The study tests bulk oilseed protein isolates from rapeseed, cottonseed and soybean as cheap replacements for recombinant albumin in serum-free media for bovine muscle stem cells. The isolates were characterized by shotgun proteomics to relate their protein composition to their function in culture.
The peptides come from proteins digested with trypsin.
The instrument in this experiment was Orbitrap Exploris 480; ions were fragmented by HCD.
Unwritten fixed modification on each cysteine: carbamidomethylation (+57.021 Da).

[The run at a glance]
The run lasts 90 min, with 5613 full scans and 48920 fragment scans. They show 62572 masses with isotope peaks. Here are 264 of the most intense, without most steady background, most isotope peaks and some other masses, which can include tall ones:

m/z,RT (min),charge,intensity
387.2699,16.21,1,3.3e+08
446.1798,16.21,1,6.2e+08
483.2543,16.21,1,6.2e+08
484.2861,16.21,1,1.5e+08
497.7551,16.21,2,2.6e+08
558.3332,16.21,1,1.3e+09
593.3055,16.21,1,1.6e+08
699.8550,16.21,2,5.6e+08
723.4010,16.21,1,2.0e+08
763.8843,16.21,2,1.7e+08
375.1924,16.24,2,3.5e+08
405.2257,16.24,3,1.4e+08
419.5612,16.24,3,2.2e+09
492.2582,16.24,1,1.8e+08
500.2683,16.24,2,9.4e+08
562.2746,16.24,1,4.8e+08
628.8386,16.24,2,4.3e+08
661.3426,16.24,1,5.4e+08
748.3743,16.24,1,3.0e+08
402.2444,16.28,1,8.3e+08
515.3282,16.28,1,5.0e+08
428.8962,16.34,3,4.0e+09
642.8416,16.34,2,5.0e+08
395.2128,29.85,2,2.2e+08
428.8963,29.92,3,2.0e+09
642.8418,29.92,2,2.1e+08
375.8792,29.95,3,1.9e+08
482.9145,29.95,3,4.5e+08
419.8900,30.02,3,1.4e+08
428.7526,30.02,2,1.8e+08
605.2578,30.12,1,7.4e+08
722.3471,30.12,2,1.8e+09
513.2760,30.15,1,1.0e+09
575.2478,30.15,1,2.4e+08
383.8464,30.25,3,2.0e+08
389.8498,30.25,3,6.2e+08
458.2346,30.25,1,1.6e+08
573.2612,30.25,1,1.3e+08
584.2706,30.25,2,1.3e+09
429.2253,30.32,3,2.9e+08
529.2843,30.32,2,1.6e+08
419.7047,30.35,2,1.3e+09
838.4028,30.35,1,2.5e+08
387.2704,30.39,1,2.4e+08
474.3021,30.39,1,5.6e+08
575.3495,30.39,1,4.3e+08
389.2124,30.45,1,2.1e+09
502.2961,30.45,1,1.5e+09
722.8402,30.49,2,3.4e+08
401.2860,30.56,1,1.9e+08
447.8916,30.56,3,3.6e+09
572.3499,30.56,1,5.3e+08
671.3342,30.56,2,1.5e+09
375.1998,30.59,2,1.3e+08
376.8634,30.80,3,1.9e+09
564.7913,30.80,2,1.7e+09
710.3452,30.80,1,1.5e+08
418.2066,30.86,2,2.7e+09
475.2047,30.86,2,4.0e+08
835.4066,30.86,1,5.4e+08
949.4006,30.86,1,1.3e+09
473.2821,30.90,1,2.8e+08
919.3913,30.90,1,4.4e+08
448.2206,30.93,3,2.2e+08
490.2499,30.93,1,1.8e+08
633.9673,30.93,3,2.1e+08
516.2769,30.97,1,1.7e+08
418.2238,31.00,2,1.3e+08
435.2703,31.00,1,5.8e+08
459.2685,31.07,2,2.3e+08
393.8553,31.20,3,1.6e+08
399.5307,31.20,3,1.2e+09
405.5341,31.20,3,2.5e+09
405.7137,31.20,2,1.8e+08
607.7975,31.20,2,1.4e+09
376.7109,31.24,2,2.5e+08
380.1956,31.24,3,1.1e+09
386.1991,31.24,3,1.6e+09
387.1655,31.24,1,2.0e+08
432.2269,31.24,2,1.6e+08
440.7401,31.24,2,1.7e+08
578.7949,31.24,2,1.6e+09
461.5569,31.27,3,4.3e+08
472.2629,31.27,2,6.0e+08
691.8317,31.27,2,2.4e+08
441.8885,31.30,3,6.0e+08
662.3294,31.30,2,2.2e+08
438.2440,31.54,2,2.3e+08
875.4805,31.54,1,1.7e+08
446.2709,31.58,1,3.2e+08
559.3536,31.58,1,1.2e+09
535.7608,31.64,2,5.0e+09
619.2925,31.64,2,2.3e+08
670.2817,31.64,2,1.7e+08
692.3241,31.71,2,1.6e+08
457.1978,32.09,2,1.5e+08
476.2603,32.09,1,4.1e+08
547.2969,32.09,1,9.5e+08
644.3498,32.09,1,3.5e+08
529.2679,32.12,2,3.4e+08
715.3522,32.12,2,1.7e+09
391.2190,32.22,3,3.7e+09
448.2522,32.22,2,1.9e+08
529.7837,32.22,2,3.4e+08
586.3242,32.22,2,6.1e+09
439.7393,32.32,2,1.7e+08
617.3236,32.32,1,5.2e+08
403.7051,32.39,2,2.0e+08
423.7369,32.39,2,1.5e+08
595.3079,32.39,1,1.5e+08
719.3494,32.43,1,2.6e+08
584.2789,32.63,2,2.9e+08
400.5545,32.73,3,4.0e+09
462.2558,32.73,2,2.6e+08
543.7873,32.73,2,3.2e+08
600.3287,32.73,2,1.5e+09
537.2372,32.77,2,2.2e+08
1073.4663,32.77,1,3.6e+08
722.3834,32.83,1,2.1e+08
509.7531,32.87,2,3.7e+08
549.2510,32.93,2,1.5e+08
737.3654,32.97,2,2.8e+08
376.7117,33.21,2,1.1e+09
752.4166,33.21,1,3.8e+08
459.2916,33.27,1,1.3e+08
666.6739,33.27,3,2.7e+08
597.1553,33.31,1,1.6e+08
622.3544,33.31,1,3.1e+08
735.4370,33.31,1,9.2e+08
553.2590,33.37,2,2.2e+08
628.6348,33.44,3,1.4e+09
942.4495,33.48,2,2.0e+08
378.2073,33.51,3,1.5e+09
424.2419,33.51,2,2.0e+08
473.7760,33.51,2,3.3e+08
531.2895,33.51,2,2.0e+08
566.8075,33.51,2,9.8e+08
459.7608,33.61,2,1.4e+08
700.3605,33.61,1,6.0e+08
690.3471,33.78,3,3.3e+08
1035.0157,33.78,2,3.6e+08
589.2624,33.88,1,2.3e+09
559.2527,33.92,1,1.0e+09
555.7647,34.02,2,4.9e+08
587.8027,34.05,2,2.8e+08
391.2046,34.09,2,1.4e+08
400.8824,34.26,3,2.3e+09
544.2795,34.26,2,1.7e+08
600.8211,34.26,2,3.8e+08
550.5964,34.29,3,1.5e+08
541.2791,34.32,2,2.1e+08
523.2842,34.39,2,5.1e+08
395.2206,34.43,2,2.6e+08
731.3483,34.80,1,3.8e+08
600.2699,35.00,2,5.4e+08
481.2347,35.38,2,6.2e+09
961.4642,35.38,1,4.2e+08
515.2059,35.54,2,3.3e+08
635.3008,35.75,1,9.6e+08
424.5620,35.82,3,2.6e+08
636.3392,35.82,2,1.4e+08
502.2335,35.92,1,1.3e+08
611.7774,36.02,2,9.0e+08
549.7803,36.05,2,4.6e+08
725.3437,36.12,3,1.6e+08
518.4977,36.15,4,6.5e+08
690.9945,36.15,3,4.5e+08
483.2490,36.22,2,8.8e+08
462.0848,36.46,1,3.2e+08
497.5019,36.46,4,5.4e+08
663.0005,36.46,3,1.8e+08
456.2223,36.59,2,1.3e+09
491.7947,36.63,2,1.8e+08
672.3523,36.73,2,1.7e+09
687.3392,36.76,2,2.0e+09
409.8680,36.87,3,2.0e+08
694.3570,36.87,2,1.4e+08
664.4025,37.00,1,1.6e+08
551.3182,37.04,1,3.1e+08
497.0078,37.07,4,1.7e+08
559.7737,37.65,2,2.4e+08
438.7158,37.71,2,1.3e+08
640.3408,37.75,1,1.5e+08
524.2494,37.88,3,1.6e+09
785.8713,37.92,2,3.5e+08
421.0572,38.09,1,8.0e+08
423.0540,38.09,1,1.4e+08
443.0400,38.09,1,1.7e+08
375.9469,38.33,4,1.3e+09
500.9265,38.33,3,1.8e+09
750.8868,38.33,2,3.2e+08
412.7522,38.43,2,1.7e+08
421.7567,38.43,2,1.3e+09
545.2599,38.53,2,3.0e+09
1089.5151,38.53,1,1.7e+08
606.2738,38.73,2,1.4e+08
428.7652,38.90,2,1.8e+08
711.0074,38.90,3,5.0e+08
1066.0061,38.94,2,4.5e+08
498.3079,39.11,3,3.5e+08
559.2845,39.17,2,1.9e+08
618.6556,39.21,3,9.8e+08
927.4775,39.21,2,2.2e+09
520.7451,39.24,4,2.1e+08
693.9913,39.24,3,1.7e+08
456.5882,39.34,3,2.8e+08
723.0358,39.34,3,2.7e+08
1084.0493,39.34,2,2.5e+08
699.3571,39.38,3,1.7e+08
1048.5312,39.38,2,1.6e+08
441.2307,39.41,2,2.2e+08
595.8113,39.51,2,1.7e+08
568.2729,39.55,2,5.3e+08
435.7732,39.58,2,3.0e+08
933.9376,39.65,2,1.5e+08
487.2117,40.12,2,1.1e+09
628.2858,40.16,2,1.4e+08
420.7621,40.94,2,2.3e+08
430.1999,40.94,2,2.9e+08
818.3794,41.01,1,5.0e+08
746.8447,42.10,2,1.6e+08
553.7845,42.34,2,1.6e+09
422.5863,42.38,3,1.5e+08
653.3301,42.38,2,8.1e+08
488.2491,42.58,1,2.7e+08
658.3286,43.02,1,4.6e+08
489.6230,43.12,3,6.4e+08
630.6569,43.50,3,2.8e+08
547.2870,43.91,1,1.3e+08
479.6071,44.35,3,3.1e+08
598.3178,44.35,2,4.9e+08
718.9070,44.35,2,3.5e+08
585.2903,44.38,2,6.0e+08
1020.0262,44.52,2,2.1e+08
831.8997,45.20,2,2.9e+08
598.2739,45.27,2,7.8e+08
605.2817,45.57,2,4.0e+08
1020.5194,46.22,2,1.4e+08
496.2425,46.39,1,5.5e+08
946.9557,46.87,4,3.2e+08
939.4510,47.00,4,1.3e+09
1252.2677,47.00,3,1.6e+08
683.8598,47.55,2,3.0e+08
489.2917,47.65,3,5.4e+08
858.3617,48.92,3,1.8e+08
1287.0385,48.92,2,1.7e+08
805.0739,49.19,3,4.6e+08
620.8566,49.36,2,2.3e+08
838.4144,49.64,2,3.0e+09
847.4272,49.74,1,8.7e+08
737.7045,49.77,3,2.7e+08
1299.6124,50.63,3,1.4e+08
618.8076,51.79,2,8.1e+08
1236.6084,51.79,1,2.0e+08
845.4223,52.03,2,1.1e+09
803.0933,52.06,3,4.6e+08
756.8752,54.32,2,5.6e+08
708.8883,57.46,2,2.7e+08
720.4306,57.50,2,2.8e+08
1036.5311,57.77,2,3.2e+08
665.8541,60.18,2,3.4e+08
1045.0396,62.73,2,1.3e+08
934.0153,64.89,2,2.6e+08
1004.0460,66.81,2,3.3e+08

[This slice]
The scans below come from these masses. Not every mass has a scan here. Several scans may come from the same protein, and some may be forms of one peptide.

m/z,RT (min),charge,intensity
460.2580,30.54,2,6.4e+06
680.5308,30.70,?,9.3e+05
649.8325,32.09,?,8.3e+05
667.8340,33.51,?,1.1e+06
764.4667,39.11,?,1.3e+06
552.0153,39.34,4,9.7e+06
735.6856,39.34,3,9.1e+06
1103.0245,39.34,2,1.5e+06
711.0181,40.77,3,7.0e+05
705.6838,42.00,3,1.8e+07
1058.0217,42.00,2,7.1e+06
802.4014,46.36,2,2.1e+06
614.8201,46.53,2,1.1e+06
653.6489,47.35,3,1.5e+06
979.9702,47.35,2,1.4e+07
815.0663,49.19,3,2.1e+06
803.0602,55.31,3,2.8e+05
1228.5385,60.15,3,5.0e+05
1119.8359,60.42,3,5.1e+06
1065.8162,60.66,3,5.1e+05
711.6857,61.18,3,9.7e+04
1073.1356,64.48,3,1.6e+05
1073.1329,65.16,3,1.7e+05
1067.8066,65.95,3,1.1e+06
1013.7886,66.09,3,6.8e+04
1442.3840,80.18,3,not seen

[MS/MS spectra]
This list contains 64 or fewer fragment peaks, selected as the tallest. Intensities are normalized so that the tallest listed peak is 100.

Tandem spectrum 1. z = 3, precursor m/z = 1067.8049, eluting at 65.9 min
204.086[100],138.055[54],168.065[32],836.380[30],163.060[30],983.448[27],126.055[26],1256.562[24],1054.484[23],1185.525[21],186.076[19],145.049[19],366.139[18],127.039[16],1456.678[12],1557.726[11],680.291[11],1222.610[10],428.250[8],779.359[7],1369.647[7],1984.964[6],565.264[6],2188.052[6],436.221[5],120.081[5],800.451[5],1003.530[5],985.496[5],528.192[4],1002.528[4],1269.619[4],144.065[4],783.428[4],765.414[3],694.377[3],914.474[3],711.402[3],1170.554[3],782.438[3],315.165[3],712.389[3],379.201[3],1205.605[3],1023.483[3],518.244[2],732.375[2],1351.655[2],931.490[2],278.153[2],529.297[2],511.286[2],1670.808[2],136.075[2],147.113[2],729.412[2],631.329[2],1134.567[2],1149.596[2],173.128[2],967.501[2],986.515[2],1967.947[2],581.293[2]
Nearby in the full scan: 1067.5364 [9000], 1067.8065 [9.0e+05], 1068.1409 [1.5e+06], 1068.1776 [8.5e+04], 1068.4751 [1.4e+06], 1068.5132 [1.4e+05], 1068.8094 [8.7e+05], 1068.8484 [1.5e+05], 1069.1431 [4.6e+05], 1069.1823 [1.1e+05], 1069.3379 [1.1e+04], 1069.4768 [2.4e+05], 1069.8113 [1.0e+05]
Proposed peptides: {"SLN[Glycan:HexNAc2Hex5]LTSLAMAFGVDEGTMK": 0.90}
From: BnaC04g15710D protein (BnaC04g15710D, A0A078FTS7)
Marked peaks: 204.09 [oxonium HexNAc], 138.06 [oxonium HexNAc fragment], 168.07 [oxonium HexNAc-2H2O], 836.38 [y8], 983.45 [y9], 1256.56 [y12], 1054.48 [y10], 1185.53 [y11], 186.08 [oxonium HexNAc-H2O], 366.14 [oxonium HexHexNAc], 1456.68 [y14], 1557.73 [y15], 680.29 [y6], 428.25 [b4], 779.36 [y7], 1369.65 [y13], 1984.96 [Y0], 565.26 [y5], 2188.05 [Y1], 436.22 [y4], 120.08 [immonium F], 800.45 [b8], 1003.53 [b10 isotope], 985.50 [b10-NH3], 528.19 [oxonium Hex2HexNAc], 1002.53 [b10], 144.07 [oxonium HexNAc fragment], 783.43 [b8-NH3], 711.40 [b7-H2O], 782.44 [b8-H2O], 315.17 [b3], 712.39 [b7-NH3], 379.20 [y3], 931.49 [b9], 278.15 [y2], 529.30 [b5], 511.29 [b5-H2O], 1670.81 [y16], 147.11 [y1], 729.41 [b7], 1149.60 [b11], 173.13 [a2]

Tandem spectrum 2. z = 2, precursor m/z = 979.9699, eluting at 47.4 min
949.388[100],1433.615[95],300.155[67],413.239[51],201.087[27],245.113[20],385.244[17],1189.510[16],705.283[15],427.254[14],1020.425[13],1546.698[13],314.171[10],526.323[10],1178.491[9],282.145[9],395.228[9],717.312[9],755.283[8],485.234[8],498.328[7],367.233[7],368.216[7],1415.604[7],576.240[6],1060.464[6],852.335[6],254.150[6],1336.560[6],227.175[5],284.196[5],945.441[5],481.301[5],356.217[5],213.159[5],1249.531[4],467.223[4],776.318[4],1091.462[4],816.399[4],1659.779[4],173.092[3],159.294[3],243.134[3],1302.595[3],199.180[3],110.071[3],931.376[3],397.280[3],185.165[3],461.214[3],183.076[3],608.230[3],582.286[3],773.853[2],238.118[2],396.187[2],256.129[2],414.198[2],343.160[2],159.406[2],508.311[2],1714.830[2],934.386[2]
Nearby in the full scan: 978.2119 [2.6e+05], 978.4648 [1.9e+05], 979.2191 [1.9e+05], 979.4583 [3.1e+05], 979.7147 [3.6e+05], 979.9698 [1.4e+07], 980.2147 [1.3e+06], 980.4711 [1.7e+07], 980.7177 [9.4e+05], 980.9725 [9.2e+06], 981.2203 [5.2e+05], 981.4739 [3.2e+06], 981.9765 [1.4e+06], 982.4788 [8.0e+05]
Proposed peptides: {"EAVILPSASAAPPHEDEPE": 0.99}
From: BnaC04g15710D protein (BnaC04g15710D, A0A078FTS7)
Marked peaks: 949.39 [y8], 1433.62 [y14], 300.16 [b3], 413.24 [b4], 201.09 [b2], 245.11 [y2], 385.24 [a4], 705.28 [int(PPHEDE)], 1020.43 [y9], 1546.70 [y15], 526.32 [b5], 1178.49 [y11], 282.15 [b3-H2O], 395.23 [b4-H2O], 717.31 [y14^2], 755.28 [y6], 485.23 [int(PSASAA)], 498.33 [a5], 1415.60 [y14-H2O], 576.24 [int(PPHED)], 852.34 [y7], 1336.56 [y13], 227.18 [int(IL)], 284.20 [int(AVI)], 213.16 [int(VI)], 1249.53 [y12], 1091.46 [y10], 1659.78 [y16], 173.09 [a2], 199.18 [int(IL-CO)], 110.07 [immonium H], 931.38 [y8-H2O], 397.28 [int(AVIL)], 185.17 [int(VI-CO)], 461.21 [int(PPHE)], 183.08 [b2-H2O], 608.23 [int(PHEDE)], 773.85 [y15^2], 238.12 [int(PSA-H2O)], 256.13 [int(PSA)], 414.20 [int(PSASA)], 343.16 [int(PSAS)], 508.31 [b5-H2O], 1714.83 [b17]

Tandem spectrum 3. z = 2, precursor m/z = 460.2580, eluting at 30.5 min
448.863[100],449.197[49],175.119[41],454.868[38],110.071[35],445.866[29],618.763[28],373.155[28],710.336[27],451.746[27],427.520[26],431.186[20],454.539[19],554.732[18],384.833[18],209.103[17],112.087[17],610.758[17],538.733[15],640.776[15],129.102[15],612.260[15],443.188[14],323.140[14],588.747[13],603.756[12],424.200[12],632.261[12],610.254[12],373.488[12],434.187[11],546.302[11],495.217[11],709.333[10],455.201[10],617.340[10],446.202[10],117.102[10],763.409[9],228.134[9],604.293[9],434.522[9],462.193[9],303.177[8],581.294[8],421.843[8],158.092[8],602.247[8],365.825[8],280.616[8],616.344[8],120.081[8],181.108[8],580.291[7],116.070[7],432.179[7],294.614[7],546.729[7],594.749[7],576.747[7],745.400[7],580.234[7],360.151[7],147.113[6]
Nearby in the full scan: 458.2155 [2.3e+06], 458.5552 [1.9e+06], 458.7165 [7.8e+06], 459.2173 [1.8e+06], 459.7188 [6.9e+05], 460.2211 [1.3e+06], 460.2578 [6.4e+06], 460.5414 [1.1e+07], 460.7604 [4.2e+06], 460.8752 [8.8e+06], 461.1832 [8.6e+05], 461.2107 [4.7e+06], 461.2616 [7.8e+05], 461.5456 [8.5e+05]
Proposed peptides: {"RFIEAQR": 0.90}
From: BnaC04g15710D protein (BnaC04g15710D, A0A078FTS7)
Marked peaks: 175.12 [y1], 451.75 [prec-NH3^2], 112.09 [immonium R-NH3], 546.30 [b4], 617.34 [b5], 763.41 [y6], 303.18 [y2], 158.09 [y1-NH3], 616.34 [y5], 120.08 [immonium F], 745.40 [b6]

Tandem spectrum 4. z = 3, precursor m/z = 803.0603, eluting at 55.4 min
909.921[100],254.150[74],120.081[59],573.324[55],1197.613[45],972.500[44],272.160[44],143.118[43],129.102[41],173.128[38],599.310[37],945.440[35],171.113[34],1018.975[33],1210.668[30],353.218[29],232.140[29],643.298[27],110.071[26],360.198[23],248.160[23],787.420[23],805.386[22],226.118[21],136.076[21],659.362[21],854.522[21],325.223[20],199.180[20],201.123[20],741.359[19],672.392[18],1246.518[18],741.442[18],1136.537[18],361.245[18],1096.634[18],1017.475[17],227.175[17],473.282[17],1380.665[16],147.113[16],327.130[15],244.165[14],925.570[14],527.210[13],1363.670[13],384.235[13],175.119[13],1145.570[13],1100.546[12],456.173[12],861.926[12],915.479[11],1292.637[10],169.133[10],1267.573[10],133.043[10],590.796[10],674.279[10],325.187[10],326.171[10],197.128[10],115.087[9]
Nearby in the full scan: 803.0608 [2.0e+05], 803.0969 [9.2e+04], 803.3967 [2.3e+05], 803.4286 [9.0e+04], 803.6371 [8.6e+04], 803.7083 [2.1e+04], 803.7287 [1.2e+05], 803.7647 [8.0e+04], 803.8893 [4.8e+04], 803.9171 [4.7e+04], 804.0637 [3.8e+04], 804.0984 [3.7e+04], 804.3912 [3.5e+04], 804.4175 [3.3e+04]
Proposed peptides: {"GLTVFAPNDEAFKDDDVPDLTK": 0.99}
From: BnaC04g04230D protein (BnaC04g04230D, A0A078G1Q9)
Marked peaks: 909.92 [y16^2], 254.15 [b3-H2O], 120.08 [immonium F], 573.32 [y5], 272.16 [b3], 143.12 [a2], 129.10 [y1-H2O], 173.13 [int(TV-CO)], 945.44 [y17^2], 171.11 [b2], 1018.98 [y18^2], 353.22 [b4-H2O], 248.16 [y2], 787.42 [y7], 201.12 [int(TV)], 672.39 [y6], 361.25 [y3], 1017.48 [y9], 147.11 [y1], 327.13 [int(PND)], 244.17 [a3], 527.21 [int(PNDEA)], 1363.67 [y12], 1145.57 [y10], 456.17 [int(PNDE)], 1292.64 [y11], 169.13 [int(VP-CO)], 674.28 [int(PNDEAF)], 326.17 [int(PDL)], 197.13 [int(VP)]

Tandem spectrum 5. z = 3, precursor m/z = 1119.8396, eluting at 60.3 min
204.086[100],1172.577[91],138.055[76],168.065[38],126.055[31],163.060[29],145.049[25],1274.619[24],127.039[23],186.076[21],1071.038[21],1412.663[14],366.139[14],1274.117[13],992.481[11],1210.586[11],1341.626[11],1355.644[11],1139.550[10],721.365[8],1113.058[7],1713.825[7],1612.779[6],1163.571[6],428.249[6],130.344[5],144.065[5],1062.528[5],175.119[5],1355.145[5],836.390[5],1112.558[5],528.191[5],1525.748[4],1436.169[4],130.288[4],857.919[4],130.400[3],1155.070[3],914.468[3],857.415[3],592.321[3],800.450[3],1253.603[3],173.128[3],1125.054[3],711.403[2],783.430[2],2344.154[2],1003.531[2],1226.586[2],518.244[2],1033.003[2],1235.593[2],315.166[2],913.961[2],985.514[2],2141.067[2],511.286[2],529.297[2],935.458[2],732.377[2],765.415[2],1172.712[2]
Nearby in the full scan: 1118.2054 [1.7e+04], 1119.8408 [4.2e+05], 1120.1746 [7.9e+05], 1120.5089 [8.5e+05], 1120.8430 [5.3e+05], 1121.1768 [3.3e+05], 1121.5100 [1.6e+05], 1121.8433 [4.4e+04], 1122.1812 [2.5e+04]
Proposed peptides: {"SLN[Glycan:HexNAc2Hex5]LTSLAMAFGVDEGTMKR": 0.90}
From: BnaC04g15710D protein (BnaC04g15710D, A0A078FTS7)
Marked peaks: 204.09 [oxonium HexNAc], 1172.58 [Y1^2], 138.06 [oxonium HexNAc fragment], 168.07 [oxonium HexNAc-2H2O], 1274.62 [Y2^2 isotope], 186.08 [oxonium HexNAc-H2O], 1071.04 [Y0^2], 1412.66 [y13], 366.14 [oxonium HexHexNAc], 1274.12 [Y2^2], 992.48 [y9], 1210.59 [y11], 1341.63 [y12], 1355.64 [Y3^2 isotope], 1139.55 [y10], 721.37 [y6], 1713.83 [y16], 1612.78 [y15], 428.25 [b4], 144.07 [oxonium HexNAc fragment], 175.12 [y1], 1355.15 [Y3^2], 836.39 [y7], 528.19 [oxonium Hex2HexNAc], 1525.75 [y14], 1436.17 [Y4^2], 857.92 [y16^2 isotope], 914.47 [b9-NH3], 857.42 [y16^2], 592.32 [y5], 800.45 [b8], 173.13 [a2], 711.40 [b7-H2O], 783.43 [b8-NH3], 2344.15 [Y1], 315.17 [b3], 913.96 [y17^2], 2141.07 [Y0], 511.29 [b5-H2O], 529.30 [b5], 935.46 [y8]

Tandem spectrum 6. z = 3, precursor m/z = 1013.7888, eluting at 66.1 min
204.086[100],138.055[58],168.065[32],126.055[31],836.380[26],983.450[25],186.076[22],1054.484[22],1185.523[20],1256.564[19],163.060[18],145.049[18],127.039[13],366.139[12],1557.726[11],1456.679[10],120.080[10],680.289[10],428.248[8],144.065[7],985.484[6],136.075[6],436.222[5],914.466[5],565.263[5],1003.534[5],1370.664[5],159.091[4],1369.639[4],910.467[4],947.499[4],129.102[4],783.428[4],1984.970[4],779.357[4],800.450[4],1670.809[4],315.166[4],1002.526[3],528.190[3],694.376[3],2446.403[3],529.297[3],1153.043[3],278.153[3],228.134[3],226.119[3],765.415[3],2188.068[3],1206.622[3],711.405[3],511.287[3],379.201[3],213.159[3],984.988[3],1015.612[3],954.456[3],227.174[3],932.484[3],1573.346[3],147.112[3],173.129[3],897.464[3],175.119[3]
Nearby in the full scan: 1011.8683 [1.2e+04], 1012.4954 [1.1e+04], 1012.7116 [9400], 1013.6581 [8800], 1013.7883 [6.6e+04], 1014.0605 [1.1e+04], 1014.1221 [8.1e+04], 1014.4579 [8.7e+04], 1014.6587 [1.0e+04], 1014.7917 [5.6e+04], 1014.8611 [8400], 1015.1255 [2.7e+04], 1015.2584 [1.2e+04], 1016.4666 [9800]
Proposed peptides: no confident match

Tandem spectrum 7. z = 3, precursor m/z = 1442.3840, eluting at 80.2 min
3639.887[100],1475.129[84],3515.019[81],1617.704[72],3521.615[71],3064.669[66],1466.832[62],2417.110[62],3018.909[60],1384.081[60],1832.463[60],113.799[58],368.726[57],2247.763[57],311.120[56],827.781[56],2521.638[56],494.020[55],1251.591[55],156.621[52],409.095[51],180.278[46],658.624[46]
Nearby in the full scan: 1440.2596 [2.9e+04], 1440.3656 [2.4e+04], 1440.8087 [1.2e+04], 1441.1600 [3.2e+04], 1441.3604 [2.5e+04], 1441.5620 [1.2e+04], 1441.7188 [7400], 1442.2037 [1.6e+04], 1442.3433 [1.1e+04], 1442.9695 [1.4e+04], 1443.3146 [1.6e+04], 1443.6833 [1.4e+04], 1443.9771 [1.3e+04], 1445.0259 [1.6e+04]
Proposed peptides: unidentified

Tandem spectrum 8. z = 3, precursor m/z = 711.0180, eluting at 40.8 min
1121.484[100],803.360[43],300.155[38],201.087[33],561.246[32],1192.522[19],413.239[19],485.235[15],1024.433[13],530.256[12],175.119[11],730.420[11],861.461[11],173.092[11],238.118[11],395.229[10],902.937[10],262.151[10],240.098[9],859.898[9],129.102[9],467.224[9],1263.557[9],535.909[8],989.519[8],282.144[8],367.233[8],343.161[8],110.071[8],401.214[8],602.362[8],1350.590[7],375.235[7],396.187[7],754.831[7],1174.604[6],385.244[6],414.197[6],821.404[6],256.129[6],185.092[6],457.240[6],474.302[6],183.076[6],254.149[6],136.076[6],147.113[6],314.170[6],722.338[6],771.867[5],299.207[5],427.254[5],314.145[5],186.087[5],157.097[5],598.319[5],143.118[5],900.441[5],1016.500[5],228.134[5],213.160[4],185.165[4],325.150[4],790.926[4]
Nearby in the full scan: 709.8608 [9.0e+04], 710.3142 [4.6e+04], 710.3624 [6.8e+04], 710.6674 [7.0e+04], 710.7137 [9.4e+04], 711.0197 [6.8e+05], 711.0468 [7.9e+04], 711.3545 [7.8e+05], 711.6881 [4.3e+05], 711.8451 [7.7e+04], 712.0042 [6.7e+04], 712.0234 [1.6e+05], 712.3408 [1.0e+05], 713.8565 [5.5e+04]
Proposed peptides: {"EAVILPSASAAPP[Oxidation]HEDEPER": 0.40, "EAVILPSASAAPPH[Oxidation]EDEPER": 0.35, "none of these": 0.25}
Too few site-determining ions to place the modification firmly.
From: BnaC04g15710D protein (BnaC04g15710D, A0A078FTS7), if the peptide is right
Marked peaks under the best match: 1121.48 [y9], 803.36 [y15^2], 300.16 [b3], 201.09 [b2], 561.25 [y9^2], 1192.52 [y10], 413.24 [b4], 485.24 [int(PSASAA)], 1024.43 [y8], 530.26 [y4], 175.12 [y1], 173.09 [a2], 238.12 [int(PSA-H2O)], 395.23 [b4-H2O], 859.90 [y16^2], 1263.56 [y11], 282.14 [b3-H2O], 343.16 [int(PSAS)], 110.07 [immonium H], 401.21 [y3], 1350.59 [y12], 754.83 [y14^2], 385.24 [a4], 414.20 [int(PSASA)], 256.13 [int(PSA)], 185.09 [int(PS)], 183.08 [b2-H2O], 157.10 [int(PS-CO)], 213.16 [int(VI)], 185.17 [int(VI-CO)]

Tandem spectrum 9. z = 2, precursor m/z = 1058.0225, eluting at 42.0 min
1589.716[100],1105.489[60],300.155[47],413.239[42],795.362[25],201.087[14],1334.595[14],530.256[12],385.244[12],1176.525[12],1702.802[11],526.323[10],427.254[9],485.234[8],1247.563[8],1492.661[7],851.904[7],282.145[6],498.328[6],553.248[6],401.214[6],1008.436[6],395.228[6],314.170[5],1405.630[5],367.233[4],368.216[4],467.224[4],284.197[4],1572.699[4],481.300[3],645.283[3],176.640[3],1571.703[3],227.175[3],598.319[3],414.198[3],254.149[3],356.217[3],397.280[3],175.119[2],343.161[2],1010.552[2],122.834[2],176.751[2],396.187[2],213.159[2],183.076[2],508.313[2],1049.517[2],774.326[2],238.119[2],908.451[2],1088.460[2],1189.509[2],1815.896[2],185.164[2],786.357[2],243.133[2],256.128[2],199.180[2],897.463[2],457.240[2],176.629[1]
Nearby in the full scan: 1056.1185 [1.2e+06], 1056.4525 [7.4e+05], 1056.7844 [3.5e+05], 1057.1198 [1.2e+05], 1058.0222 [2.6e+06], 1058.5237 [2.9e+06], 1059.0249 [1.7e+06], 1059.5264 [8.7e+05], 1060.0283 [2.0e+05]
Compared with scan 2, the neutral mass is about 156.11 Da heavier. The peaks in common include scan 2's b2, b3, b4 and b5. Moved by the same mass: scan 2's y2 to 401.21 (y3 here), y7 to 1008.44 (y8 here), y8 to 1105.49 (y9 here), y9 to 1176.53 (y10 here), y10 to 1247.56 (y11 here).
Proposed peptides: {"EAVILPSASAAPPHEDEPER": 0.99}
From: BnaC04g15710D protein (BnaC04g15710D, A0A078FTS7)
Marked peaks: 1589.72 [y15], 1105.49 [y9], 300.16 [b3], 413.24 [b4], 795.36 [y15^2], 201.09 [b2], 1334.60 [y12], 530.26 [y4], 385.24 [a4], 1176.53 [y10], 1702.80 [y16], 526.32 [b5], 485.23 [int(PSASAA)], 1247.56 [y11], 1492.66 [y14], 851.90 [y16^2], 282.15 [b3-H2O], 498.33 [a5], 401.21 [y3], 1008.44 [y8], 395.23 [b4-H2O], 1405.63 [y13], 284.20 [int(AVI)], 1572.70 [y15-NH3], 645.28 [y5], 1571.70 [y15-H2O], 227.18 [int(IL)], 414.20 [int(PSASA)], 397.28 [int(AVIL)], 175.12 [y1], 343.16 [int(PSAS)], 1010.55 [b11], 213.16 [int(VI)], 183.08 [b2-H2O], 508.31 [b5-H2O], 774.33 [y6], 238.12 [int(PSA-H2O)], 908.45 [y17^2], 1088.46 [y9-NH3], 1815.90 [y17], 185.16 [int(VI-CO)], 786.36 [y15-H2O^2], 256.13 [int(PSA)], 199.18 [int(IL-CO)]

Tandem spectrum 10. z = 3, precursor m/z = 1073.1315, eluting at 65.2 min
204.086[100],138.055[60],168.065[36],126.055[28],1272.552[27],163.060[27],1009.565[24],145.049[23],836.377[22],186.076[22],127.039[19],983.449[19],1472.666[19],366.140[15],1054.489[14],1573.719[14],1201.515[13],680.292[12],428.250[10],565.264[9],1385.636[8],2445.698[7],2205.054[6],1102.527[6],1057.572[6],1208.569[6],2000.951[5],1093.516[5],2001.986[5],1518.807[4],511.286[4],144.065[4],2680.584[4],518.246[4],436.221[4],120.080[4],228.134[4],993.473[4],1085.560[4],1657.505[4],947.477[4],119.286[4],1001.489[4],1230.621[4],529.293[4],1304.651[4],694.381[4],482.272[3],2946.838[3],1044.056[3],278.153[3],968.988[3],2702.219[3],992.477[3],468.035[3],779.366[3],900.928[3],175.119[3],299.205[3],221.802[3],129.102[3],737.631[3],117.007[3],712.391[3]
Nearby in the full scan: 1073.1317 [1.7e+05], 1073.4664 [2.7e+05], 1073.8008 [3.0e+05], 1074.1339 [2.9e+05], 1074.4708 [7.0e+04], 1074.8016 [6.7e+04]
Proposed peptides: {"SLN[Glycan:HexNAc2Hex5]LTSLAM[Oxidation]AFGVDEGTMK": 0.90}
From: BnaC04g15710D protein (BnaC04g15710D, A0A078FTS7)
Marked peaks: 204.09 [oxonium HexNAc], 138.06 [oxonium HexNAc fragment], 168.07 [oxonium HexNAc-2H2O], 1272.55 [y12], 836.38 [y8], 186.08 [oxonium HexNAc-H2O], 983.45 [y9], 1472.67 [y14], 366.14 [oxonium HexHexNAc], 1054.49 [y10], 1573.72 [y15], 1201.52 [y11], 680.29 [y6], 428.25 [b4], 565.26 [y5], 1385.64 [y13], 1102.53 [Y1^2], 2000.95 [Y0], 511.29 [b5-H2O], 144.07 [oxonium HexNAc fragment], 436.22 [y4], 120.08 [immonium F], 228.13 [int(LN)], 947.48 [b9], 1001.49 [b10-NH3], 529.29 [b5], 1304.65 [b13-NH3], 278.15 [y2], 779.37 [y7], 900.93 [y17^2], 129.10 [y1-H2O], 712.39 [b7-NH3]

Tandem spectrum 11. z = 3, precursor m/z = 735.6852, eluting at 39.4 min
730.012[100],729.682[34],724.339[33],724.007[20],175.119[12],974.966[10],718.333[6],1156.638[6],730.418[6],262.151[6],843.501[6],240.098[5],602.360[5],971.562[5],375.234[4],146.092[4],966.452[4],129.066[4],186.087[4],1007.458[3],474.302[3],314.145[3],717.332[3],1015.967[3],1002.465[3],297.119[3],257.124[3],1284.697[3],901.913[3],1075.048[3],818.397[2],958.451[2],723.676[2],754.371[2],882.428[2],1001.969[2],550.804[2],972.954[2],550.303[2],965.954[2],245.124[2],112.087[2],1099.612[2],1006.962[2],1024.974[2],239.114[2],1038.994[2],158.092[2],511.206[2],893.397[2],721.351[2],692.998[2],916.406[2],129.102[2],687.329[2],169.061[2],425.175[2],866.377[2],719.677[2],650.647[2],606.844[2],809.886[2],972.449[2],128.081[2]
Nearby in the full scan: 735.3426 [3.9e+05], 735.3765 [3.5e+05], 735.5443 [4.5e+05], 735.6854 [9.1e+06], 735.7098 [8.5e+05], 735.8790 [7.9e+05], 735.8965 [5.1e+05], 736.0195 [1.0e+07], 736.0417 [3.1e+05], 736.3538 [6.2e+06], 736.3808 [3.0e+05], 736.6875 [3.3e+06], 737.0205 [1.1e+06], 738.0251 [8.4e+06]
Proposed peptides: {"GGAAGSEPGETNAYAPETGLISR": 0.85, "none of these": 0.15}
From: Protein terminal ear1 (LOC107946251, A0A1U8NA85, Gossypium hirsutum)
Marked peaks: 730.01 [prec-NH3^3], 729.68 [prec-H2O^3], 175.12 [y1], 974.97 [y19^2], 262.15 [y2], 375.23 [y3], 966.45 [y19-NH3^2], 129.07 [int(GA)], 186.09 [b3], 314.15 [b5], 1002.47 [y20-NH3^2 isotope], 257.12 [b4], 1001.97 [y20-NH3^2], 965.95 [y19-H2O^2], 245.12 [y2-NH3], 112.09 [immonium R-NH3], 239.11 [b4-H2O], 158.09 [a3]

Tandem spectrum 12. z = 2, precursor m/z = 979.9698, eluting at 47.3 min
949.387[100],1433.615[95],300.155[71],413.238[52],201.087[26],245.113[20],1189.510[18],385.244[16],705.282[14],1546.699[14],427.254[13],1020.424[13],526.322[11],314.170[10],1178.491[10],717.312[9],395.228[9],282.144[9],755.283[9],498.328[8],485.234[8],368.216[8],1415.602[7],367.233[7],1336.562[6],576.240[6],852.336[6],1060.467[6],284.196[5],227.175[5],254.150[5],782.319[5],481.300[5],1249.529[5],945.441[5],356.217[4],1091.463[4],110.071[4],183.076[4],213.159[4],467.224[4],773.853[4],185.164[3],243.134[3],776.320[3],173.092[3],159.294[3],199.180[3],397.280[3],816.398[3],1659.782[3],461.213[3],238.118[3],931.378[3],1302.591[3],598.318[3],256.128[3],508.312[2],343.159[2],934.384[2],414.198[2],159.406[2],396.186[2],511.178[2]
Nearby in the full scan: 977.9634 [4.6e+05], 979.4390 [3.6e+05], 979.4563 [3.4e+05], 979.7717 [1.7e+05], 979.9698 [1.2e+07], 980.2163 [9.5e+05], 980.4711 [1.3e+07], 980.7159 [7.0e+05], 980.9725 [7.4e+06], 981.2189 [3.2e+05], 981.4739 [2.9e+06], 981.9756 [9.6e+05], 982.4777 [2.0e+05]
Same precursor as scan 2 and at about the same time. Shared peaks include that scan's y11, y12, y13, y14, y14^2, y15, y15^2 and y16.
Proposed peptides: {"EAVILPSASAAPPHEDEPE": 0.99}
From: BnaC04g15710D protein (BnaC04g15710D, A0A078FTS7)
Marked peaks: 949.39 [y8], 1433.62 [y14], 300.16 [b3], 413.24 [b4], 201.09 [b2], 245.11 [y2], 385.24 [a4], 705.28 [int(PPHEDE)], 1546.70 [y15], 1020.42 [y9], 526.32 [b5], 1178.49 [y11], 717.31 [y14^2], 395.23 [b4-H2O], 282.14 [b3-H2O], 755.28 [y6], 498.33 [a5], 485.23 [int(PSASAA)], 1415.60 [y14-H2O], 1336.56 [y13], 576.24 [int(PPHED)], 852.34 [y7], 284.20 [int(AVI)], 227.18 [int(IL)], 1249.53 [y12], 1091.46 [y10], 110.07 [immonium H], 183.08 [b2-H2O], 213.16 [int(VI)], 773.85 [y15^2], 185.16 [int(VI-CO)], 173.09 [a2], 199.18 [int(IL-CO)], 397.28 [int(AVIL)], 1659.78 [y16], 461.21 [int(PPHE)], 238.12 [int(PSA-H2O)], 931.38 [y8-H2O], 256.13 [int(PSA)], 508.31 [b5-H2O], 343.16 [int(PSAS)], 414.20 [int(PSASA)], 511.18 [int(HEDE)]

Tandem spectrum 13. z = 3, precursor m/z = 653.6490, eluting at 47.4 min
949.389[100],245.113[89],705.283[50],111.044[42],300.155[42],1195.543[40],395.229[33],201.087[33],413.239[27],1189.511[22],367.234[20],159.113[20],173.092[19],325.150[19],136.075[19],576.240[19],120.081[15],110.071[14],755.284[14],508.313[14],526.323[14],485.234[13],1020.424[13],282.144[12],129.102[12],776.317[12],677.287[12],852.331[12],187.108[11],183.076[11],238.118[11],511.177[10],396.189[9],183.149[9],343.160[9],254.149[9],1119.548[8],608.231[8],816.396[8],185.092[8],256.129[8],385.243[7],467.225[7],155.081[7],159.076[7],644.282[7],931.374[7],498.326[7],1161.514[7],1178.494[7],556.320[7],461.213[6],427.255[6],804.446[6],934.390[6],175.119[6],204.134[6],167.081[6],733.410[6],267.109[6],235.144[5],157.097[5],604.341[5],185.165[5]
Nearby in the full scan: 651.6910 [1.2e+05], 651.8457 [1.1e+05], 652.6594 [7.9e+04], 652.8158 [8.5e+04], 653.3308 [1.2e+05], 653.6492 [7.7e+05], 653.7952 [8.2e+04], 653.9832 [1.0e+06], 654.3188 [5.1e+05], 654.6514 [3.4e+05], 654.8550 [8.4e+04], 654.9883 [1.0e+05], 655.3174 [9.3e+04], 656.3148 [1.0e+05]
The same neutral mass as scan 2, at another charge and at about the same time. Shared peaks include that scan's b4, b5, y2, y6, y7, y8, y9 and y11.
Proposed peptides: {"EAVILPSASAAPPHEDEPE": 0.99}
From: BnaC04g15710D protein (BnaC04g15710D, A0A078FTS7)
Marked peaks: 949.39 [y8], 245.11 [y2], 705.28 [int(PPHEDE)], 300.16 [b3], 395.23 [b4-H2O], 201.09 [b2], 413.24 [b4], 173.09 [a2], 576.24 [int(PPHED)], 110.07 [immonium H], 755.28 [y6], 508.31 [b5-H2O], 526.32 [b5], 485.23 [int(PSASAA)], 1020.42 [y9], 282.14 [b3-H2O], 852.33 [y7], 183.08 [b2-H2O], 238.12 [int(PSA-H2O)], 511.18 [int(HEDE)], 343.16 [int(PSAS)], 608.23 [int(PHEDE)], 185.09 [int(PS)], 256.13 [int(PSA)], 385.24 [a4], 159.08 [int(SA)], 931.37 [y8-H2O], 498.33 [a5], 1178.49 [y11], 461.21 [int(PPHE)], 167.08 [int(PS-H2O)], 267.11 [int(HE)], 157.10 [int(PS-CO)]

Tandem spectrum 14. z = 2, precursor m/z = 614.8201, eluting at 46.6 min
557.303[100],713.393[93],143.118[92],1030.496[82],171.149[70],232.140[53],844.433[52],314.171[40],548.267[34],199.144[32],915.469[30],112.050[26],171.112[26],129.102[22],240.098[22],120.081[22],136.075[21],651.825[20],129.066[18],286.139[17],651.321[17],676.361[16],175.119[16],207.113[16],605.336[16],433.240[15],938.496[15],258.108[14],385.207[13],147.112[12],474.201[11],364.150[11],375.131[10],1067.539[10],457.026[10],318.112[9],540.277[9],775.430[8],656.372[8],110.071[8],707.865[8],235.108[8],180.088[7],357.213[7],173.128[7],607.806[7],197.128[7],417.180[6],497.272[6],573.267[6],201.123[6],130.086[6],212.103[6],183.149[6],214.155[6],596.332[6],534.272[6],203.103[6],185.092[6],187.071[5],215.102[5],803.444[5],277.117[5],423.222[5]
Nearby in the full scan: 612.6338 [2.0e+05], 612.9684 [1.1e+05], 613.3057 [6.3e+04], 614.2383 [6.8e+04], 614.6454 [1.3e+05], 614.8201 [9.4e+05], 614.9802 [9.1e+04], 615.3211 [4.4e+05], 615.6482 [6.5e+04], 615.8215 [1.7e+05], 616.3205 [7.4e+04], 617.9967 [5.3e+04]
Proposed peptides: {"VVDAMGVPIDGR": 0.99}
From: ATP synthase subunit alpha, mitochondrial (ATPA, P22201)
Marked peaks: 557.30 [y5], 713.39 [y7], 1030.50 [y10], 171.15 [a2], 232.14 [y2], 844.43 [y8], 314.17 [b3], 199.14 [b2], 915.47 [y9], 286.14 [int(VDA)], 175.12 [y1], 385.21 [b4], 375.13 [int(DAMG)], 318.11 [int(DAM)], 540.28 [y5-NH3], 656.37 [y6], 357.21 [a4], 197.13 [int(VP)], 417.18 [int(VDAM)], 573.27 [b6], 187.07 [int(DA)], 215.10 [int(VD)]

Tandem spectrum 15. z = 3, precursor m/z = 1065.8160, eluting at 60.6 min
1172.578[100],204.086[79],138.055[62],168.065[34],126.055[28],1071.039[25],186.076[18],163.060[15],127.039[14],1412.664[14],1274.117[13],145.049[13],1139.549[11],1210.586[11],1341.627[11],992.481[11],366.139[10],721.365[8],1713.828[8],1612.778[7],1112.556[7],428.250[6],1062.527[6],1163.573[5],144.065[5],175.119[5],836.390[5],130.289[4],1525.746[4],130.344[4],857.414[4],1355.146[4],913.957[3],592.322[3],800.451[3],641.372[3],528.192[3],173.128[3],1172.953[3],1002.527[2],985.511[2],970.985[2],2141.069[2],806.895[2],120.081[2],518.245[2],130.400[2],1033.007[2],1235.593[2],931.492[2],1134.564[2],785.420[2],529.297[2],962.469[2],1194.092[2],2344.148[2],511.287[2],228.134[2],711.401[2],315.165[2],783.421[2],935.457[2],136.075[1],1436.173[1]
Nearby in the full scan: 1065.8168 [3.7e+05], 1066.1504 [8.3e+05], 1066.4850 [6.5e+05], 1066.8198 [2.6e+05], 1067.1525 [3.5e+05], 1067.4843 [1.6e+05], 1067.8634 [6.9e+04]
Proposed peptides: {"SLN[Glycan:HexNAc2Hex4]LTSLAMAFGVDEGTMKR": 0.90}
From: BnaC04g15710D protein (BnaC04g15710D, A0A078FTS7)
Marked peaks: 1172.58 [Y1^2], 204.09 [oxonium HexNAc], 138.06 [oxonium HexNAc fragment], 168.07 [oxonium HexNAc-2H2O], 1071.04 [Y0^2], 186.08 [oxonium HexNAc-H2O], 1412.66 [y13], 1274.12 [Y2^2], 1139.55 [y10], 1210.59 [y11], 1341.63 [y12], 992.48 [y9], 366.14 [oxonium HexHexNAc], 721.37 [y6], 1713.83 [y16], 1612.78 [y15], 428.25 [b4], 144.07 [oxonium HexNAc fragment], 175.12 [y1], 836.39 [y7], 1525.75 [y14], 857.41 [y16^2], 1355.15 [Y3^2], 913.96 [y17^2], 592.32 [y5], 800.45 [b8], 528.19 [oxonium Hex2HexNAc], 173.13 [a2], 1002.53 [b10], 970.99 [y18^2], 2141.07 [Y0], 806.90 [y15^2], 120.08 [immonium F], 931.49 [b9], 529.30 [b5], 962.47 [y18-NH3^2], 2344.15 [Y1], 511.29 [b5-H2O], 228.13 [int(LN)], 711.40 [b7-H2O], 315.17 [b3], 783.42 [b8-NH3], 935.46 [y8], 1436.17 [Y4^2]

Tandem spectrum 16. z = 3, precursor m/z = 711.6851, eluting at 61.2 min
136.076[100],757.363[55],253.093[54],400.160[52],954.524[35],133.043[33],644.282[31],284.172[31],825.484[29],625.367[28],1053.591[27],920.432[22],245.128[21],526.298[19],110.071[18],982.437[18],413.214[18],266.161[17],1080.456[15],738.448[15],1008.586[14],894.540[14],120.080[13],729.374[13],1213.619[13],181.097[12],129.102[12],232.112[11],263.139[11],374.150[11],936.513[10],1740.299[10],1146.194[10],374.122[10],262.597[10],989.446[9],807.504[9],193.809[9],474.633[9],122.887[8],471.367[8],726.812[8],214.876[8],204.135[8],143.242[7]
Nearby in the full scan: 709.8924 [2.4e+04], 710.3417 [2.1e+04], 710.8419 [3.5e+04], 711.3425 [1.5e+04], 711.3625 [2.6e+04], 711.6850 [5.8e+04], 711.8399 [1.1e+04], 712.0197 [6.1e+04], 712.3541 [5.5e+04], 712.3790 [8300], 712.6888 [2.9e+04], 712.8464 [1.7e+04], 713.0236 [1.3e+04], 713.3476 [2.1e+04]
Proposed peptides: {"DHFPFIYCVESLVIEHK": 0.99}
From: BnaC05g04890D protein (BnaC05g04890D, A0A078FA39)
Marked peaks: 136.08 [immonium Y], 757.36 [b6], 253.09 [b2], 400.16 [b3], 954.52 [y8], 133.04 [immonium C(cam)], 644.28 [b5], 284.17 [y2], 825.48 [y7], 625.37 [y5], 1053.59 [y9], 920.43 [b7], 245.13 [int(FP)], 526.30 [y4], 110.07 [immonium H], 413.21 [y3], 266.16 [y2-H2O], 1080.46 [b8], 738.45 [y6], 120.08 [immonium F], 729.37 [a6], 1213.62 [y10], 129.10 [y1-H2O], 936.51 [y8-H2O]

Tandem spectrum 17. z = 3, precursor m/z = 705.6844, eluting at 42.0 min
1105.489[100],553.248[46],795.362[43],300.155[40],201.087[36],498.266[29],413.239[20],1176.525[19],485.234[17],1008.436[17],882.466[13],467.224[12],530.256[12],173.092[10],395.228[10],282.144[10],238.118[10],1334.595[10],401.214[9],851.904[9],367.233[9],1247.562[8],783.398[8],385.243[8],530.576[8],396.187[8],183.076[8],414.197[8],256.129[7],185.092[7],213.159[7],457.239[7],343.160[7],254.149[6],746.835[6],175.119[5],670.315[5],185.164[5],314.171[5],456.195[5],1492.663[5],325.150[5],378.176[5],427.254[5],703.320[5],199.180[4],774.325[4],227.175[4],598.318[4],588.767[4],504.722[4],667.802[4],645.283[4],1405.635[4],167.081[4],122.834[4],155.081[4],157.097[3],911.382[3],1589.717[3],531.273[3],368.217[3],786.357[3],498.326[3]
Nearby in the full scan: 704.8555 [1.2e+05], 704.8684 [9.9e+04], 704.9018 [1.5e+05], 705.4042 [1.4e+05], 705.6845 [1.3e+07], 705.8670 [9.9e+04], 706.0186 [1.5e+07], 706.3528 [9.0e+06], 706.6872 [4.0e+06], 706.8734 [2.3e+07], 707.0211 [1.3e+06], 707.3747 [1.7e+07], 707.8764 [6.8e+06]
The same neutral mass as scan 9, in a different charge state and at about the same time. Recurring here: that scan's y10, y11, y12, y13, y14, y15, y15^2 and y16^2.
Proposed peptides: {"EAVILPSASAAPPHEDEPER": 0.99}
From: BnaC04g15710D protein (BnaC04g15710D, A0A078FTS7)
Marked peaks: 1105.49 [y9], 553.25 [y9^2], 795.36 [y15^2], 300.16 [b3], 201.09 [b2], 413.24 [b4], 1176.53 [y10], 485.23 [int(PSASAA)], 1008.44 [y8], 530.26 [y4], 173.09 [a2], 395.23 [b4-H2O], 282.14 [b3-H2O], 238.12 [int(PSA-H2O)], 1334.60 [y12], 401.21 [y3], 851.90 [y16^2], 1247.56 [y11], 385.24 [a4], 183.08 [b2-H2O], 414.20 [int(PSASA)], 256.13 [int(PSA)], 185.09 [int(PS)], 213.16 [int(VI)], 343.16 [int(PSAS)], 746.84 [y14^2], 175.12 [y1], 185.16 [int(VI-CO)], 456.20 [y7^2], 1492.66 [y14], 703.32 [y13^2], 199.18 [int(IL-CO)], 774.33 [y6], 227.18 [int(IL)], 588.77 [y10^2], 504.72 [y8^2], 667.80 [y12^2], 645.28 [y5], 1405.64 [y13], 167.08 [int(PS-H2O)], 157.10 [int(PS-CO)], 911.38 [y7], 1589.72 [y15], 786.36 [y15-H2O^2]

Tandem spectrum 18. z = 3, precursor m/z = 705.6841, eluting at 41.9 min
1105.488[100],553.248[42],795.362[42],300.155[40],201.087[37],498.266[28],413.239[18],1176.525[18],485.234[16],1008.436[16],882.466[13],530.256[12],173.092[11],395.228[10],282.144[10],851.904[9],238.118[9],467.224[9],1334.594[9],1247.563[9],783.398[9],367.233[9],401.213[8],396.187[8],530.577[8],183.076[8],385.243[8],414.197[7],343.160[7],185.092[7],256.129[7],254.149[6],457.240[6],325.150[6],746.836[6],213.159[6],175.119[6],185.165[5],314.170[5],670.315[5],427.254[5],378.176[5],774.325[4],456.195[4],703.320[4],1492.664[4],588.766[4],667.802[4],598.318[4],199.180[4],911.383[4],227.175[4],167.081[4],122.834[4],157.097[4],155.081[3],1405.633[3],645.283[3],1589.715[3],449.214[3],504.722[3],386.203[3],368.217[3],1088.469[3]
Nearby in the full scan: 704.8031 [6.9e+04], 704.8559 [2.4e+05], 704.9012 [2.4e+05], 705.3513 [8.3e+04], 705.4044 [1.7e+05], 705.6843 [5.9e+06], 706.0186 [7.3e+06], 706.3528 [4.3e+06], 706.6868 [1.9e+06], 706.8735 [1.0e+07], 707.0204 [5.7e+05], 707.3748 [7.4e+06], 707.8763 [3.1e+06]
The same neutral mass as scan 9, at another charge and at about the same time. Shared peaks include that scan's y10, y11, y12, y13, y14, y15, y15^2 and y16^2.
Proposed peptides: {"EAVILPSASAAPPHEDEPER": 0.99}
From: BnaC04g15710D protein (BnaC04g15710D, A0A078FTS7)
Marked peaks: 1105.49 [y9], 553.25 [y9^2], 795.36 [y15^2], 300.16 [b3], 201.09 [b2], 413.24 [b4], 1176.53 [y10], 485.23 [int(PSASAA)], 1008.44 [y8], 530.26 [y4], 173.09 [a2], 395.23 [b4-H2O], 282.14 [b3-H2O], 851.90 [y16^2], 238.12 [int(PSA-H2O)], 1334.59 [y12], 1247.56 [y11], 401.21 [y3], 183.08 [b2-H2O], 385.24 [a4], 414.20 [int(PSASA)], 343.16 [int(PSAS)], 185.09 [int(PS)], 256.13 [int(PSA)], 746.84 [y14^2], 213.16 [int(VI)], 175.12 [y1], 185.17 [int(VI-CO)], 774.33 [y6], 456.20 [y7^2], 703.32 [y13^2], 1492.66 [y14], 588.77 [y10^2], 667.80 [y12^2], 199.18 [int(IL-CO)], 911.38 [y7], 227.18 [int(IL)], 167.08 [int(PS-H2O)], 157.10 [int(PS-CO)], 1405.63 [y13], 645.28 [y5], 1589.72 [y15], 504.72 [y8^2], 1088.47 [y9-NH3]

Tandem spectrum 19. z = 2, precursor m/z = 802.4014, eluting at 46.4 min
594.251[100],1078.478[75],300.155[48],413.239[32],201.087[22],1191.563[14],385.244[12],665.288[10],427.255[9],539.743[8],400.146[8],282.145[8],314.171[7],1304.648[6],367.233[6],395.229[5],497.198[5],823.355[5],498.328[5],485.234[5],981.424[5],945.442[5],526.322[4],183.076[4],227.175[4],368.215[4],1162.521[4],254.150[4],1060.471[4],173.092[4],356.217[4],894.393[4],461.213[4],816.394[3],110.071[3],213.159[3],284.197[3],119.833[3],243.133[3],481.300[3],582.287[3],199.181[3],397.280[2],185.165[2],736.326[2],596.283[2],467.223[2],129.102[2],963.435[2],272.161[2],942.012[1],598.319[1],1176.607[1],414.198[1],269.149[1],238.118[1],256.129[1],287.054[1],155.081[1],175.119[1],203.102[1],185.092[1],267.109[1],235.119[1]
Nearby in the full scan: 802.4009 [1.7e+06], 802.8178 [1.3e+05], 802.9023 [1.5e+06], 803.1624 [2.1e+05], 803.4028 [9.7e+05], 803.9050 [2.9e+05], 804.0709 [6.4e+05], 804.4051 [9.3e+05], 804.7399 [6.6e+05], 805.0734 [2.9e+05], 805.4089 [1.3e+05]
Compared with scan 12, the neutral mass is about 355.14 Da lighter. Recurring here: that scan's b2, b3, b4 and b5. Shifted by that mass: that scan's y6 to 400.15 (y3 here), y7 to 497.20 (y4 here), y8 to 594.25 (y5 here), y9 to 665.29 (y6 here), y10 to 736.33 (y7 here).
Proposed peptides: {"EAVILPSASAAPPHED": 0.99}
From: BnaC04g15710D protein (BnaC04g15710D, A0A078FTS7)
Marked peaks: 594.25 [y5], 1078.48 [y11], 300.16 [b3], 413.24 [b4], 201.09 [b2], 1191.56 [y12], 385.24 [a4], 665.29 [y6], 539.74 [y11^2], 400.15 [y3], 282.15 [b3-H2O], 1304.65 [y13], 395.23 [b4-H2O], 497.20 [y4], 823.36 [y8], 498.33 [a5], 485.23 [int(PSASAA)], 981.42 [y10], 526.32 [b5], 183.08 [b2-H2O], 227.18 [int(IL)], 1060.47 [y11-H2O], 173.09 [a2], 894.39 [y9], 461.21 [int(PPHE)], 110.07 [immonium H], 213.16 [int(VI)], 284.20 [int(AVI)], 199.18 [int(IL-CO)], 397.28 [int(AVIL)], 185.17 [int(VI-CO)], 736.33 [y7], 596.28 [y12^2], 272.16 [a3], 414.20 [int(PSASA)], 238.12 [int(PSA-H2O)], 256.13 [int(PSA)], 185.09 [int(PS)], 267.11 [int(HE)], 235.12 [int(PH)]

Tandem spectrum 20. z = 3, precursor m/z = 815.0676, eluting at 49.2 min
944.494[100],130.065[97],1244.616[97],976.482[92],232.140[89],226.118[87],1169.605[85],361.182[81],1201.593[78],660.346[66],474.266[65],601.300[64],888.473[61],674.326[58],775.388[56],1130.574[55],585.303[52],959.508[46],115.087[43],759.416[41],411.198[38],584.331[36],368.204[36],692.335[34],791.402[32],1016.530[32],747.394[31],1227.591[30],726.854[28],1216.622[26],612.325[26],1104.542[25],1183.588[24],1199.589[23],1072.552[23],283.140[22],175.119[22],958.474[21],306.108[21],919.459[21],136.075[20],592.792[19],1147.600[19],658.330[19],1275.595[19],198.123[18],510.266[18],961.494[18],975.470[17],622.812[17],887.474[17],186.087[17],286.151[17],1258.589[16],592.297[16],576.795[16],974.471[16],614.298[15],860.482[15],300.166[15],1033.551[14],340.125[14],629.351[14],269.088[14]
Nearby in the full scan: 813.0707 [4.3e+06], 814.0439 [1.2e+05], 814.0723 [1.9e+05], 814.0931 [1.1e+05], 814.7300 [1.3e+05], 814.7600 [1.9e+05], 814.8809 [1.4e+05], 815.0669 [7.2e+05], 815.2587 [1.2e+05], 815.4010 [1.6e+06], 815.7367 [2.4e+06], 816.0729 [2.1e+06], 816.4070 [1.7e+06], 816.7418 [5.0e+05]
Proposed peptides: {"NPRPFYLAGNNPQGQEWIEGR": 0.75, "none of these": 0.25}
Marked peaks: 1244.62 [b11], 232.14 [y2], 226.12 [int(PQ)], 361.18 [y3], 660.35 [y5], 474.27 [y4], 888.47 [b7], 775.39 [b6], 1130.57 [b10], 959.51 [b8], 411.20 [int(PQGQ)], 584.33 [a5], 368.20 [b3], 1016.53 [b9], 747.39 [a6], 1227.59 [b11-NH3], 726.85 [b13-NH3^2], 1216.62 [a11], 612.33 [b5], 1199.59 [y10], 283.14 [int(PQG)], 175.12 [y1], 136.08 [immonium Y], 198.12 [int(PQ-CO)], 975.47 [y8 isotope], 622.81 [b11^2], 186.09 [int(QG)], 974.47 [y8], 614.30 [b11-NH3^2], 860.48 [a7]

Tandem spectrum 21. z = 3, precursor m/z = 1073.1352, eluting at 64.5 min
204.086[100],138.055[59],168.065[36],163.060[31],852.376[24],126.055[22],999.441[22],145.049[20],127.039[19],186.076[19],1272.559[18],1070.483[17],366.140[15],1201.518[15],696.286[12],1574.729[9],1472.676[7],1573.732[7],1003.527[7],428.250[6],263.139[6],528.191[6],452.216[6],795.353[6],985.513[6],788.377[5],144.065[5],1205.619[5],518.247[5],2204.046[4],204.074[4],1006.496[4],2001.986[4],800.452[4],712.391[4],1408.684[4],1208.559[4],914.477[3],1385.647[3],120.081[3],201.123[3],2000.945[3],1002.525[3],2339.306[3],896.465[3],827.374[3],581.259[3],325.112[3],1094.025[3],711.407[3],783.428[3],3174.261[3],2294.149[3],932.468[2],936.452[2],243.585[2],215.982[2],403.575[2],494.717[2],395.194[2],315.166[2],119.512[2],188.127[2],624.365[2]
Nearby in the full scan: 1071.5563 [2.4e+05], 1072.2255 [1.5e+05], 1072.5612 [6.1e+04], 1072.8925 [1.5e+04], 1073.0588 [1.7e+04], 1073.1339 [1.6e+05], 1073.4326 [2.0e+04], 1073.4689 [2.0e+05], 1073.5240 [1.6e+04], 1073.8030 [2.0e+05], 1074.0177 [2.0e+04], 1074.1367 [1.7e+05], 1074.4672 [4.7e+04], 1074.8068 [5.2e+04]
Proposed peptides: none found

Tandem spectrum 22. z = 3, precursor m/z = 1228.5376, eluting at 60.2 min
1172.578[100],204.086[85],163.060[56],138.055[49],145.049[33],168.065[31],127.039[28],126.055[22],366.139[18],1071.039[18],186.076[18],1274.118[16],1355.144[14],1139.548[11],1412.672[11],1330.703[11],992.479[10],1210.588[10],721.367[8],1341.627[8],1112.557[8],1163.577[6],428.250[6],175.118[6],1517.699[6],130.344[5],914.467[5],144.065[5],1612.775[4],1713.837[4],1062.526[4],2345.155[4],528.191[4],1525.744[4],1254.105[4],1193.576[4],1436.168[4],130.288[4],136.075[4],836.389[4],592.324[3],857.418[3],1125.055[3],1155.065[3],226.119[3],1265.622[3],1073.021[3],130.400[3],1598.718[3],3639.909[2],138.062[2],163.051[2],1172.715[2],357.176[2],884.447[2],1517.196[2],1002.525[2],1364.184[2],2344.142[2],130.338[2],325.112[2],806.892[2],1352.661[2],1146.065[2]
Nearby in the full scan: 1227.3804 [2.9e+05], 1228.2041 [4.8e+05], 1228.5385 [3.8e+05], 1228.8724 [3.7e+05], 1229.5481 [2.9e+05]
Proposed peptides: {"SLNLTSLAMAFGVDEGTMKR carrying about 1541 Da of N-glycan of unsettled composition, taking the precursor as the M+2 isotope peak": 0.90}
From: BnaC04g15710D protein (BnaC04g15710D, A0A078FTS7)
Marked peaks: 1172.58 [Y1^2], 204.09 [oxonium HexNAc], 138.06 [oxonium HexNAc fragment], 168.07 [oxonium HexNAc-2H2O], 366.14 [oxonium HexHexNAc], 1071.04 [Y0^2], 186.08 [oxonium HexNAc-H2O], 1274.12 [Y2^2], 1355.14 [Y3^2], 1139.55 [y10], 1412.67 [y13], 992.48 [y9], 1210.59 [y11], 721.37 [y6], 1341.63 [y12], 428.25 [b4], 175.12 [y1], 1517.70 [Y5^2 isotope], 914.47 [b9-NH3], 144.07 [oxonium HexNAc fragment], 1612.78 [y15], 1713.84 [y16], 2345.16 [Y1 isotope], 528.19 [oxonium Hex2HexNAc], 1525.74 [y14], 1436.17 [Y4^2], 836.39 [y7], 592.32 [y5], 857.42 [y16^2], 1517.20 [Y5^2], 1002.53 [b10], 2344.14 [Y1], 806.89 [y15^2]

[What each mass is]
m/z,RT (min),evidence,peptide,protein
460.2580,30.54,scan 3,RFIEAQR,BnaC04g15710D protein (A0A078FTS7)
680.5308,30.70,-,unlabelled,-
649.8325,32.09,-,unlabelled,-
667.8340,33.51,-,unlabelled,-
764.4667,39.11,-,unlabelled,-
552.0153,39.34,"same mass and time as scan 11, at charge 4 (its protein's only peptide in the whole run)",GGAAGSEPGETNAYAPETGLISR,Protein terminal ear1 (A0A1U8NA85) (rests on one peptide)
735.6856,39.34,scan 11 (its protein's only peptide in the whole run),GGAAGSEPGETNAYAPETGLISR,Protein terminal ear1 (A0A1U8NA85) (rests on one peptide)
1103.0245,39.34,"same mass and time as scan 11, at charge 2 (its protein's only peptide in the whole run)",GGAAGSEPGETNAYAPETGLISR,Protein terminal ear1 (A0A1U8NA85) (rests on one peptide)
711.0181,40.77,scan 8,EAVILPSASAAPP[Oxidation]HEDEPER (only a guess),"BnaC04g15710D protein (A0A078FTS7), if the peptide is right"
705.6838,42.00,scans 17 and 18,EAVILPSASAAPPHEDEPER,BnaC04g15710D protein (A0A078FTS7)
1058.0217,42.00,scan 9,EAVILPSASAAPPHEDEPER,BnaC04g15710D protein (A0A078FTS7)
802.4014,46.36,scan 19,EAVILPSASAAPPHED,BnaC04g15710D protein (A0A078FTS7)
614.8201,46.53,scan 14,VVDAMGVPIDGR,ATPA
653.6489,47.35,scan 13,EAVILPSASAAPPHEDEPE,BnaC04g15710D protein (A0A078FTS7)
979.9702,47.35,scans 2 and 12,EAVILPSASAAPPHEDEPE,BnaC04g15710D protein (A0A078FTS7)
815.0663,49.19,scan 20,NPRPFYLAGNNPQGQEWIEGR (uncertain),-
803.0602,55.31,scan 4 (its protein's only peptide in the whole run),GLTVFAPNDEAFKDDDVPDLTK,BnaC04g04230D protein (A0A078G1Q9) (rests on one peptide)
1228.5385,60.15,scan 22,"SLNLTSLAMAFGVDEGTMKR, glycosylated (about 1541 Da of glycan, composition uncertain), taking the precursor as the M+2 isotope peak",BnaC04g15710D protein (A0A078FTS7)
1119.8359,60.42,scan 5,SLN[Glycan:HexNAc2Hex5]LTSLAMAFGVDEGTMKR,BnaC04g15710D protein (A0A078FTS7)
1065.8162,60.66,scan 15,SLN[Glycan:HexNAc2Hex4]LTSLAMAFGVDEGTMKR,BnaC04g15710D protein (A0A078FTS7)
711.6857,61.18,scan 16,DHFPFIYCVESLVIEHK,BnaC05g04890D protein (A0A078FA39)
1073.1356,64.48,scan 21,unlabelled,-
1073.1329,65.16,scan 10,SLN[Glycan:HexNAc2Hex5]LTSLAM[Oxidation]AFGVDEGTMK,BnaC04g15710D protein (A0A078FTS7)
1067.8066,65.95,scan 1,SLN[Glycan:HexNAc2Hex5]LTSLAMAFGVDEGTMK,BnaC04g15710D protein (A0A078FTS7)
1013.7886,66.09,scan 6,unlabelled,-
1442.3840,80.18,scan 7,unlabelled,-

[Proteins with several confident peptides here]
- Scans 1, 2, 3, 5, 9, 10, 12, 13, 15, 17, 18, 19 and 22: 6 peptides of BnaC04g15710D protein (BnaC04g15710D, A0A078FTS7). These scans cover residues 419-464 of its 472 residues. Scan 8 may belong here too.